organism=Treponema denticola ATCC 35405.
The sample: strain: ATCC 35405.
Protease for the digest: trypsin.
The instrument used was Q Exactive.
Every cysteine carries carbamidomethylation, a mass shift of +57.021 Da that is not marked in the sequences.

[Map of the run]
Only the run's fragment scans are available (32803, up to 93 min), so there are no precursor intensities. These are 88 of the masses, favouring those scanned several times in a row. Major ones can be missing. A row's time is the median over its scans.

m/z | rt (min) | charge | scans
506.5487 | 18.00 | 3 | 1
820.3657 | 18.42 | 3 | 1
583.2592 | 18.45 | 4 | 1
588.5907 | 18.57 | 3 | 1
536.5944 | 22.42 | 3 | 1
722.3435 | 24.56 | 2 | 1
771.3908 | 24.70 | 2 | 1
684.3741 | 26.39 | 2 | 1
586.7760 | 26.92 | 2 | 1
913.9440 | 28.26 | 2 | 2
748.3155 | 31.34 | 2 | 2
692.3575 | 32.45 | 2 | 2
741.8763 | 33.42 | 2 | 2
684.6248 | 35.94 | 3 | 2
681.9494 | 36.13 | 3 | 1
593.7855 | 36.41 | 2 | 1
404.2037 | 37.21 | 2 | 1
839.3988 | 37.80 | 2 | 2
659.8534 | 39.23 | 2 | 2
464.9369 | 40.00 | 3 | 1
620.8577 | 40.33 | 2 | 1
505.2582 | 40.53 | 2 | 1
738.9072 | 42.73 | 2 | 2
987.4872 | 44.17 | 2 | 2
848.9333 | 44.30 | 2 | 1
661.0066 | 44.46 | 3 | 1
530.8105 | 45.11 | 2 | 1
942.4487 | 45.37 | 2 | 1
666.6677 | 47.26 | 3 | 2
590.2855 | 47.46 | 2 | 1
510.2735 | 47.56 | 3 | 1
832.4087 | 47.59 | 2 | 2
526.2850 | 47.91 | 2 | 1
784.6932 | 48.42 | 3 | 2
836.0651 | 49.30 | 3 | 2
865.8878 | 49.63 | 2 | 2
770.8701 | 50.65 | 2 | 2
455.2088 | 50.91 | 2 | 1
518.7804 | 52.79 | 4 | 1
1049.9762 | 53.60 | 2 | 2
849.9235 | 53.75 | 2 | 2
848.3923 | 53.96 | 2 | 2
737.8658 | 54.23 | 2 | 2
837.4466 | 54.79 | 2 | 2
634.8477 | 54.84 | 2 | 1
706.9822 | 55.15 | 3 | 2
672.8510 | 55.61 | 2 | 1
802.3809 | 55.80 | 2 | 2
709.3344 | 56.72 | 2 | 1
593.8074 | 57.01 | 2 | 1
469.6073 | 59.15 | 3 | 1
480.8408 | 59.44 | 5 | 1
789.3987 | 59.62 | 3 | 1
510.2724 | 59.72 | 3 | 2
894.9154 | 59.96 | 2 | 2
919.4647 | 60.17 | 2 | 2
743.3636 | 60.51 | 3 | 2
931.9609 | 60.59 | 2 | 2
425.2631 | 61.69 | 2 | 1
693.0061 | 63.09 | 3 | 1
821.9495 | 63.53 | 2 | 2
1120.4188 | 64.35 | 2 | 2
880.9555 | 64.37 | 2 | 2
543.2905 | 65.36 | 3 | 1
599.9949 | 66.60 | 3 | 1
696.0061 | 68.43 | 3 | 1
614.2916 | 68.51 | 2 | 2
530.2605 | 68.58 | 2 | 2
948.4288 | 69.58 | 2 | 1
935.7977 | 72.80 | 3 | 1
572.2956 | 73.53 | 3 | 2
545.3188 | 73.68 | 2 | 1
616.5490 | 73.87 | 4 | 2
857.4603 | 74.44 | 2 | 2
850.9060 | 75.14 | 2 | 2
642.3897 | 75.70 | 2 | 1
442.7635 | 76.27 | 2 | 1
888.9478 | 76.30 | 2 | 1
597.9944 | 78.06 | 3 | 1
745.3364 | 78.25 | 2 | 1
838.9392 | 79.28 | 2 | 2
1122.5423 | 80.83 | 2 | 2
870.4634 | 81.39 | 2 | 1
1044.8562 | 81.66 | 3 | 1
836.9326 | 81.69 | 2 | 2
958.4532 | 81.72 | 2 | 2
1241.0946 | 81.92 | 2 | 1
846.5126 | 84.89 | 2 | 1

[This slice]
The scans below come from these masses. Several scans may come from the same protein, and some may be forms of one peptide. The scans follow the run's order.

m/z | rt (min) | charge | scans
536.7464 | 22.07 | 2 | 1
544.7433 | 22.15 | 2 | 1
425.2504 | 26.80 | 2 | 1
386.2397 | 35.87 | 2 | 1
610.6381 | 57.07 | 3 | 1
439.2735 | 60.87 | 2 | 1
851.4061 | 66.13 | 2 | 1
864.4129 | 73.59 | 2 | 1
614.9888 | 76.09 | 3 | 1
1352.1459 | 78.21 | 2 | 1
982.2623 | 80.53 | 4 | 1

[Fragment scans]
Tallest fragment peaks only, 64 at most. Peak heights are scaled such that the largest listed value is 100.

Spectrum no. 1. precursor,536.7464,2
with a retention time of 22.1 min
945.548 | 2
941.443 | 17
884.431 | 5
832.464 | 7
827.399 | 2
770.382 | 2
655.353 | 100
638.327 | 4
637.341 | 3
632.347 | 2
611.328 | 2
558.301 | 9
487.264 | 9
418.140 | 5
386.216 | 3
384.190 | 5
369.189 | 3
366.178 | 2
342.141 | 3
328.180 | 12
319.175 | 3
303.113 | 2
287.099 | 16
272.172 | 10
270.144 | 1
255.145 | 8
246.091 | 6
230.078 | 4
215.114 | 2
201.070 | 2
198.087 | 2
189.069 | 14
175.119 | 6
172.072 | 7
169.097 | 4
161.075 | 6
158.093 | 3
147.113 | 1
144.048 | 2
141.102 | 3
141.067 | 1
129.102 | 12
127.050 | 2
Peptide matches:
* MGGGDPATNPR: confident, 99%
Assignments:
175.119,y1 +R
272.172,y2 +P
386.216,y3 +N
487.264,y4 +T
558.301,y5 +A
655.353,y6 +P
328.180,y6^2+
770.382,y7 +D
827.399,y8 +G
884.431,y9 +G
941.443,y10 +G
189.069,b2 +MG
246.091,b3 +G
303.113,b4 +G
418.140,b5 +D
158.093,y1-17
255.145,y2-17
369.189,y3-17
637.341,y6-18
638.327,y6-17
319.175,y6-18^2+
161.075,a2
141.102,int PA-28
169.097,int PA
172.072,int GGG
230.078,int GGD
270.144,int PAT
287.099,int GGGD
384.190,int PATN

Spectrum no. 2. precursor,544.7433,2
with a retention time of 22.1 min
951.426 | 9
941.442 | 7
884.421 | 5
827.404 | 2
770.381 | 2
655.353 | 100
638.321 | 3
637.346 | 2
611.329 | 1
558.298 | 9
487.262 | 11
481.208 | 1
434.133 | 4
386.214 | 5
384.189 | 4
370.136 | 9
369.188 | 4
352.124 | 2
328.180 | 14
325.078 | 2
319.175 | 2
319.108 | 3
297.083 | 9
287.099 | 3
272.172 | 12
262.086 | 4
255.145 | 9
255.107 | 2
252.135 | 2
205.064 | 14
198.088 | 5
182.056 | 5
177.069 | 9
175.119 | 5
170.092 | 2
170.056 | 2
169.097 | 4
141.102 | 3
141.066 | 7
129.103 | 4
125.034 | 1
Against scan 1, the neutral mass is about 15.99 Da heavier. The peaks in common include scan 1's y4, y5, y6, y6^2+, y7, y8, y9 and y10. Moved by the same mass: scan 1's b2 to 205.064, b3 to 262.086, b4 to 319.108, b5 to 434.133.
Peptide matches:
* M[+15.9949]GGGDPATNPR: confident, 99%
Assignments:
175.119,y1 +R
272.172,y2 +P
386.214,y3 +N
487.262,y4 +T
558.298,y5 +A
655.353,y6 +P
328.180,y6^2+
770.381,y7 +D
827.404,y8 +G
884.421,y9 +G
941.442,y10 +G
205.064,b2 +M[+15.9949]G
262.086,b3 +G
319.108,b4 +G
434.133,b5 +D
255.145,y2-17
369.188,y3-17
637.346,y6-18
638.321,y6-17
319.175,y6-18^2+
141.066,b2-64
198.088,b3-64
255.107,b4-64
370.136,b5-64
177.069,a2
141.102,int PA-28
169.097,int PA
287.099,int GGGD
384.189,int PATN

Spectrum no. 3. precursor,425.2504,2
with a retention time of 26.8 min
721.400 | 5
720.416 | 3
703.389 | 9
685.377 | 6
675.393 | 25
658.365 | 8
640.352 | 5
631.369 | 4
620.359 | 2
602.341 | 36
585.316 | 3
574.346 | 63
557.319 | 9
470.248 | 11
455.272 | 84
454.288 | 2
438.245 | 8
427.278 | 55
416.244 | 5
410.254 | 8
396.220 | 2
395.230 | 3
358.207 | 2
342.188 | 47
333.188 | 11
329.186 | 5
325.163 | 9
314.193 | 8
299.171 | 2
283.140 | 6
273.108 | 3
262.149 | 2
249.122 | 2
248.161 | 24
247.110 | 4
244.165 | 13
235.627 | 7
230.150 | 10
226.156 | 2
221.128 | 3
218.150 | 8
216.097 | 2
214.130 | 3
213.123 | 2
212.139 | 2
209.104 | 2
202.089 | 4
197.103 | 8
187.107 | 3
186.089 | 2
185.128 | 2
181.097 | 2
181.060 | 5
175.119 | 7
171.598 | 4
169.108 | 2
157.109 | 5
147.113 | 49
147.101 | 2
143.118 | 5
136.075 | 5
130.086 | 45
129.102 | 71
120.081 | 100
Peptide matches:
* RGQLFTK: confident, 99%
Assignments:
147.113,y1 +K
248.161,y2 +T
395.230,y3 +F
214.130,b2 +RG
342.188,b3 +Q
455.272,b4 +L
602.341,b5 +F
703.389,b6 +T
129.102,y1-18
130.086,y1-17
230.150,y2-18
197.103,b2-17
325.163,b3-17
438.245,b4-17
585.316,b5-17
685.377,b6-18
314.193,a3
427.278,a4
574.346,a5
675.393,a6
416.244,prec-18^2+
186.089,int GQ
221.128,int FT-28
249.122,int FT
299.171,int GQL
120.081,imm. F

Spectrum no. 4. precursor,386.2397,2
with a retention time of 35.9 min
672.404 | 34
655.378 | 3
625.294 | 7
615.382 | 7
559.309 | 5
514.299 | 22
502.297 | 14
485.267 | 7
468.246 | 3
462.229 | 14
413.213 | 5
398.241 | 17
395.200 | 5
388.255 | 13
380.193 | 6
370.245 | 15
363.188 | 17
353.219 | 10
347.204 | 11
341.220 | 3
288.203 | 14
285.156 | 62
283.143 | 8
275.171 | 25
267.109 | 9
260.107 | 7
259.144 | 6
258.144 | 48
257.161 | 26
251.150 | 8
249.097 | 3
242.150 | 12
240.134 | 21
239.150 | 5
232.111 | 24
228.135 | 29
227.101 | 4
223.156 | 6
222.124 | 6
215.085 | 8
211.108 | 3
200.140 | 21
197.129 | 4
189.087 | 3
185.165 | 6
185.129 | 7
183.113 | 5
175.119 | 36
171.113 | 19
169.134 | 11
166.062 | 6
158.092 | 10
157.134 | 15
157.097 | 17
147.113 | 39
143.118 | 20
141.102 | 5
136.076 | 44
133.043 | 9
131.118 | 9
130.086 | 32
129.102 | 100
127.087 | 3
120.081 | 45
Peptide matches:
* VGLNIQK: fairly confident, 95%
Assignments:
147.113,y1 +K
275.171,y2 +Q
388.255,y3 +I
502.297,y4 +N
615.382,y5 +L
672.404,y6 +G
157.097,b2 +VG
130.086,y1-17
257.161,y2-18
258.144,y2-17
370.245,y3-18
485.267,y4-17
655.378,y6-17
129.102,a2
285.156,int GLN
341.220,int LNI
398.241,int GLNI

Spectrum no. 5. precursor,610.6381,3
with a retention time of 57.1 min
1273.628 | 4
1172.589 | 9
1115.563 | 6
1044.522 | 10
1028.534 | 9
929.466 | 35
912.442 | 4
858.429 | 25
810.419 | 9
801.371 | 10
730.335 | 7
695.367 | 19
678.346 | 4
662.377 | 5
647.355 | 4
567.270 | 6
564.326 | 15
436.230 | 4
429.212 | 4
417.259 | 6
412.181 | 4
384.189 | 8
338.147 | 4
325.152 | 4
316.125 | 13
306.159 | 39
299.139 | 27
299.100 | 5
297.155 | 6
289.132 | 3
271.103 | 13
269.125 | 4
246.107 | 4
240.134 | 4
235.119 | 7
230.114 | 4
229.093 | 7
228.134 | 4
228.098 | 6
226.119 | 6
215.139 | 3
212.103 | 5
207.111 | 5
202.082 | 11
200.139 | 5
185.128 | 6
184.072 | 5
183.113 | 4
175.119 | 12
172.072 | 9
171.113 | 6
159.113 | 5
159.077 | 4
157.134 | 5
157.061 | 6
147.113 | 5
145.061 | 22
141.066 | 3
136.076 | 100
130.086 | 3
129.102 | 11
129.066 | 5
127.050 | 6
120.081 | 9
Peptide matches:
* SGGNLGATGSVAYMFNRK: confident, 99%
Assignments:
147.113,y1 +K
417.259,y3 +NR
564.326,y4 +F
695.367,y5 +M
858.429,y6 +Y
929.466,y7 +A
1028.534,y8 +V
1115.563,y9 +S
1172.589,y10 +G
1273.628,y11 +T
145.061,b2 +SG
202.082,b3 +G
316.125,b4 +N
429.212,b5 +L
129.102,y1-18
130.086,y1-17
678.346,y5-17
912.442,y7-17
127.050,b2-18
184.072,b3-18
299.100,b4-17
412.181,b5-17
129.066,int GA
141.066,int TG-18
159.077,int TG
171.113,int LG
172.072,int GN
200.139,int NL-28
212.103,int GAT-18
228.098,int TGS-18
228.134,int NL
229.093,int GGN
230.114,int GAT
246.107,int TGS
120.081,imm. F
136.076,imm. Y

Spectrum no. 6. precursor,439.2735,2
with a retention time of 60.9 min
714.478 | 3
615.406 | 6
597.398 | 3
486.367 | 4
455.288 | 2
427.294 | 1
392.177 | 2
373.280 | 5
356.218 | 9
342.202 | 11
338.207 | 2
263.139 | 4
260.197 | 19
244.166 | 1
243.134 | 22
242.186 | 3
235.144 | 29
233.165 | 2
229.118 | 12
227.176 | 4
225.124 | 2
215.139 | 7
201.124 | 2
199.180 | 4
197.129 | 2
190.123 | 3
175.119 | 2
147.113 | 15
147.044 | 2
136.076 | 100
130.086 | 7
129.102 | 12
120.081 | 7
Peptide matches:
* YVELILK: confident, 99%
Assignments:
147.113,y1 +K
260.197,y2 +L
373.280,y3 +I
486.367,y4 +L
615.406,y5 +E
714.478,y6 +V
263.139,b2 +YV
392.177,b3 +E
129.102,y1-18
130.086,y1-17
242.186,y2-18
597.398,y5-18
235.144,a2
199.180,int LI-28
201.124,int VE-28
215.139,int EL-28
225.124,int EL-18
227.176,int LI
229.118,int VE
243.134,int EL
338.207,int ELI-18
342.202,int VEL
356.218,int ELI
455.288,int VELI
136.076,imm. Y

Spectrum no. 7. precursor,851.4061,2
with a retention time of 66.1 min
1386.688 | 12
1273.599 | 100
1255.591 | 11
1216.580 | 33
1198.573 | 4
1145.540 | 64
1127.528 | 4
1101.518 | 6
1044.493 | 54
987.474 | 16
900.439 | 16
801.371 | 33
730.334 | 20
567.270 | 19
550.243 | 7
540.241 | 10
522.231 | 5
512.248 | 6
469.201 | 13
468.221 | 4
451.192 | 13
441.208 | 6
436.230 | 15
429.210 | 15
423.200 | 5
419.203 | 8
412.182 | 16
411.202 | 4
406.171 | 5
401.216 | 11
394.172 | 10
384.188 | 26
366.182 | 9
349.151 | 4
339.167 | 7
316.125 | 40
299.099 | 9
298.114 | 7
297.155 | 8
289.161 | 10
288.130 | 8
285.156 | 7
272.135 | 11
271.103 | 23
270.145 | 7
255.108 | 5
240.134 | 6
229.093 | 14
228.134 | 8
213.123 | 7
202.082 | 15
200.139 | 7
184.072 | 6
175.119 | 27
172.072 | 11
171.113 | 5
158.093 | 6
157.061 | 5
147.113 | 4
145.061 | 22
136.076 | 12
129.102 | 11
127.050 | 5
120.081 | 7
Compared with scan 5, the neutral mass is about 128.09 Da lighter. Shared peaks include that scan's b2, b3, b4 and b5. Shifted by that mass: that scan's y3 to 289.161 (y2 here), y4 to 436.230 (y3 here), y5 to 567.270 (y4 here), y6 to 730.334 (y5 here), y7 to 801.371 (y6 here).
Peptide matches:
* SGGNLGATGSVAYMFNR: confident, 99%
Assignments:
175.119,y1 +R
289.161,y2 +N
436.230,y3 +F
567.270,y4 +M
730.334,y5 +Y
801.371,y6 +A
900.439,y7 +V
987.474,y8 +S
1044.493,y9 +G
1145.540,y10 +T
1216.580,y11 +A
1273.599,y12 +G
1386.688,y13 +L
145.061,b2 +SG
202.082,b3 +G
316.125,b4 +N
429.210,b5 +L
158.093,y1-17
272.135,y2-17
419.203,y3-17
550.243,y4-17
1127.528,y10-18
1198.573,y11-18
1255.591,y12-18
127.050,b2-18
184.072,b3-18
298.114,b4-18
299.099,b4-17
411.202,b5-18
412.182,b5-17
468.221,b6-18
469.201,b6-17
540.241,b7-17
288.130,a4
401.216,a5
171.113,int LG
172.072,int GN
200.139,int NL-28
228.134,int NL
229.093,int GGN
285.156,int GNL
120.081,imm. F
136.076,imm. Y

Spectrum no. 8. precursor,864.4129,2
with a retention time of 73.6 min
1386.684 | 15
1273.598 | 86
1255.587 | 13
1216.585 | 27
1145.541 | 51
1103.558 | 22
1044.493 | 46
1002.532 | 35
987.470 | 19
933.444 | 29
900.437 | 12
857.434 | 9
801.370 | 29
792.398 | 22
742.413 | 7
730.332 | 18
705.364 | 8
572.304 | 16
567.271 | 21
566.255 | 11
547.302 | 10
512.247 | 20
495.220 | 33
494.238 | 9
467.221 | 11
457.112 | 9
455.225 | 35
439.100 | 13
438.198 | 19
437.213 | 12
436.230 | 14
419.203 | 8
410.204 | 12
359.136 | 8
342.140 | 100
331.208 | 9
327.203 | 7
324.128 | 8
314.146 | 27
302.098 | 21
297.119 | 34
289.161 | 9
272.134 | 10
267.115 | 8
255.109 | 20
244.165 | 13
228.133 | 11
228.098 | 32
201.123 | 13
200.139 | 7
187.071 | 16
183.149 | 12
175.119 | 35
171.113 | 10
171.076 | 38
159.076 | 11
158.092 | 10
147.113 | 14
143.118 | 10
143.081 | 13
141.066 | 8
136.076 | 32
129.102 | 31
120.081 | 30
Relative to scan 7, the neutral mass is about 26.01 Da heavier. Recurring here: that scan's y6, y7, y8, y9, y10, y11, y12 and y13. Moved by the same mass: that scan's b2 to 171.076, b3 to 228.098, b4 to 342.140, b5 to 455.225.
Peptide matches:
* [+26.0157]-SGGNLGATGSVAYMFNR: leaning, 70%
Assignments:
175.119,y1 +R
289.161,y2 +N
436.230,y3 +F
567.271,y4 +M
730.332,y5 +Y
801.370,y6 +A
900.437,y7 +V
987.470,y8 +S
494.238,y8^2+
1044.493,y9 +G
1145.541,y10 +T
1216.585,y11 +A
1273.598,y12 +G
1386.684,y13 +L
171.076,b2 +[+26.0157]-SG
228.098,b3 +G
342.140,b4 +N
455.225,b5 +L
512.247,b6 +G
158.092,y1-17
272.134,y2-17
419.203,y3-17
1255.587,y12-18
324.128,b4-18
437.213,b5-18
438.198,b5-17
495.220,b6-17
566.255,b7-17
143.081,a2
314.146,a4
141.066,int TG-18
143.118,int LG-28
159.076,int TG
171.113,int LG
200.139,int NL-28
228.133,int NL
120.081,imm. F
136.076,imm. Y

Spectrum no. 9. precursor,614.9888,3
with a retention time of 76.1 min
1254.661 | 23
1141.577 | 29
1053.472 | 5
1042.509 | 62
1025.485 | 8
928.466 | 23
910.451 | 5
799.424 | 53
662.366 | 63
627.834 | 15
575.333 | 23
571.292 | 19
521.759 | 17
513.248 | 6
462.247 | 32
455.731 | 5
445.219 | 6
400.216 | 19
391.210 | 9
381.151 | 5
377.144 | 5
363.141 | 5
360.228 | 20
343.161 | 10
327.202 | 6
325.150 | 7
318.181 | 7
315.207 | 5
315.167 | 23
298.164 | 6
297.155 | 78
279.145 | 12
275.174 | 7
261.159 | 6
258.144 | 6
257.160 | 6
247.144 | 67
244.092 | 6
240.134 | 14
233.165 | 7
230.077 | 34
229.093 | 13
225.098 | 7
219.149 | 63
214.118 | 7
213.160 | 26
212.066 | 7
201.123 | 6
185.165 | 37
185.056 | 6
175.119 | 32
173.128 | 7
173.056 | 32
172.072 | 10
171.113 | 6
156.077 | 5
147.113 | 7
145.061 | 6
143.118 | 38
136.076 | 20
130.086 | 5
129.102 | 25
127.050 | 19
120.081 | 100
Peptide matches:
* GDGIFVLVNEHSIGMVR: confident, 99%
Assignments:
175.119,y1 +R
462.247,y4 +GMV
575.333,y5 +I
662.366,y6 +S
799.424,y7 +H
400.216,y7^2+
928.466,y8 +E
1042.509,y9 +N
521.759,y9^2+
1141.577,y10 +V
571.292,y10^2+
1254.661,y11 +L
627.834,y11^2+
173.056,b2 +GD
230.077,b3 +G
343.161,b4 +I
257.160,y2-17
445.219,y4-17
391.210,y7-18^2+
910.451,y8-18
455.731,y8-18^2+
1025.485,y9-17
513.248,y9-17^2+
212.066,b3-18
325.150,b4-18
145.061,a2
315.167,a4
143.118,int GI-28
171.113,int GI
173.128,int SI-28
185.165,int VL-28
201.123,int SI
213.160,int VL
214.118,int VN
219.149,int FV-28
225.098,int HS
233.165,int IF-28
240.134,int SIG-18
244.092,int NE
247.144,int FV
258.144,int SIG
261.159,int IF
318.181,int GIF
327.202,int LVN
360.228,int IFV
363.141,int NEH-18
381.151,int NEH
120.081,imm. F

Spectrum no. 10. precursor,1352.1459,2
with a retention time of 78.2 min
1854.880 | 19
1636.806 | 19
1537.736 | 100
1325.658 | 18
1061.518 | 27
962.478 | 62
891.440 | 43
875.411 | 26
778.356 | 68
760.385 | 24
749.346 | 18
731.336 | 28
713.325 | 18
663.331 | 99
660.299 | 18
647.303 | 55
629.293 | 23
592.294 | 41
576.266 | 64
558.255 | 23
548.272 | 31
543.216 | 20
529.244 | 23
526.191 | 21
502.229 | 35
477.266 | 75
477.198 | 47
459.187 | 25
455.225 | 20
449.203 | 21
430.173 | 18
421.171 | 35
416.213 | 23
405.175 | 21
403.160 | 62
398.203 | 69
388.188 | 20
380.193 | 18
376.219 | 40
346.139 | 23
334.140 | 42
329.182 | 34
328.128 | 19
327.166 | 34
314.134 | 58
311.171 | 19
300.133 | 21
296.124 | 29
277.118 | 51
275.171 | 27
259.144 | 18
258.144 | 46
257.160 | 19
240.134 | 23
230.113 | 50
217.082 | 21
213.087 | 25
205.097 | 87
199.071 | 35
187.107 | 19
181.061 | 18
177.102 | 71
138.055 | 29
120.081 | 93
Peptide matches:
* GFESVSAAVSMVPDTYVALDADTTQK picked at isotope +1: confident, 99%
Assignments:
275.171,y2 +QK
376.219,y3 +T
477.266,y4 +T
592.294,y5 +D
663.331,y6 +A
778.356,y7 +D
891.440,y8 +L
962.478,y9 +A
1325.658,y12 +TYV
1537.736,y14 +PD
1636.806,y15 +V
1854.880,y17 +SM
205.097,b2 +GF
334.140,b3 +E
421.171,b4 +S
749.346,b8
257.160,y2-18
258.144,y2-17
403.160,b4-18
502.229,b5-18
660.299,b7-18
731.336,b8-18
177.102,a2
187.107,int SV
199.071,int ES-18
213.087,int PD
217.082,int ES
230.113,int TQ
277.118,int FE
296.124,int PDT-18
314.134,int PDT
329.182,int VSAA
477.198,int PDTY
576.266,int PDTYV
647.303,int PDTYVA
120.081,imm. F

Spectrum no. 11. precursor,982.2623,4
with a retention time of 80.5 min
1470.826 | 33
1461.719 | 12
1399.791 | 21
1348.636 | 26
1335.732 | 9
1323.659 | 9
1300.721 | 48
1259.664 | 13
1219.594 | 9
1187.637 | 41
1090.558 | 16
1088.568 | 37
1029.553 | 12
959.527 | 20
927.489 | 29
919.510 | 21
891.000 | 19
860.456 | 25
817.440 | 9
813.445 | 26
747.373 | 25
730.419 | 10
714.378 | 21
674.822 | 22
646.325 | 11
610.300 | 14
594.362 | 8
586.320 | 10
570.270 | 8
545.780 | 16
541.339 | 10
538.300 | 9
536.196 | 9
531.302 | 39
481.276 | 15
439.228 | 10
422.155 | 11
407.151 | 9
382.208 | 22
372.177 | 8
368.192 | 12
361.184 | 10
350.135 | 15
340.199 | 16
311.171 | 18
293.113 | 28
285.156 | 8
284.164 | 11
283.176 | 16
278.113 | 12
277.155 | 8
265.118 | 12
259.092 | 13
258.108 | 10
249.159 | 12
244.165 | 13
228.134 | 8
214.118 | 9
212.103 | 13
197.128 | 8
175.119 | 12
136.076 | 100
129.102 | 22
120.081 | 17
Peptide matches:
* KGTGELGAVNYEELLYEGYGPGGVAVLVEVLTDNKNR picked at isotope +2: confident, 99%
Assignments:
175.119,y1 +R
531.302,y4 +NKN
646.325,y5 +D
747.373,y6 +T
860.456,y7 +L
959.527,y8 +V
1088.568,y9 +E
1187.637,y10 +V
1300.721,y11 +L
1399.791,y12 +V
1470.826,y13 +A
891.000,y17^2+
919.510,y18^2+ +G
1029.553,y20^2+ +GY
586.320,b6
714.378,b8 +GA
813.445,b9 +V
927.489,b10 +N
1090.558,b11 +Y
545.780,b11^2+
1219.594,b12 +E
610.300,b12^2+
1348.636,b13 +E
674.822,b13^2+
1461.719,b14 +L
212.103,int GPG
214.118,int VN
228.134,int GAV
249.159,int LY-28
259.092,int EE
265.118,int YE-28
277.155,int LY
278.113,int NY
285.156,int AVN
293.113,int YE
311.171,int PGGV
350.135,int YEG
372.177,int EEL
382.208,int PGGVA
422.155,int YEE
481.276,int PGGVAV
536.196,int NYEE
136.076,imm. Y

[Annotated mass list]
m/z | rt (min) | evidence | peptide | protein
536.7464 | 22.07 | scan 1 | MGGGDPATNPR | TDE_1487
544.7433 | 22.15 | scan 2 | M[+15.9949]GGGDPATNPR | TDE_1487
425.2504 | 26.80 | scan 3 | RGQLFTK | TDE_1487
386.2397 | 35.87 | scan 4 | VGLNIQK | Aminopeptidase (Q73K83)
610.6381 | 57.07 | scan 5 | SGGNLGATGSVAYMFNRK | TDE_1487
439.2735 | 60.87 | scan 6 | YVELILK | Aminopeptidase (Q73K83)
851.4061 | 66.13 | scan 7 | SGGNLGATGSVAYMFNR | TDE_1487
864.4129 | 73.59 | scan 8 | [+26.0157]-SGGNLGATGSVAYMFNR (uncertain) | TDE_1487, if the peptide is right
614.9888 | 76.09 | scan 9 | GDGIFVLVNEHSIGMVR | Aminopeptidase (Q73K83)
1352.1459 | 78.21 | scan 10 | GFESVSAAVSMVPDTYVALDADTTQK picked at isotope +1 | TDE_1487
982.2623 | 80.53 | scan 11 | KGTGELGAVNYEELLYEGYGPGGVAVLVEVLTDNKNR picked at isotope +2 | TDE_1487

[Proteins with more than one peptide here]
- Scans 1, 2, 3, 5, 7, 10 and 11: 6 peptides of Probable transcriptional regulatory protein TDE_1487 (TDE_1487, P62042). These scans cover residues 21-27, 38-48, 72-108, 120-137 and 191-216 of its 247 residues. Scan 8 may belong here too.
- Scans 4, 6 and 9: 3 peptides of Aminopeptidase (TDE_2337, Q73K83). These scans cover residues 10-40 of its 409 residues.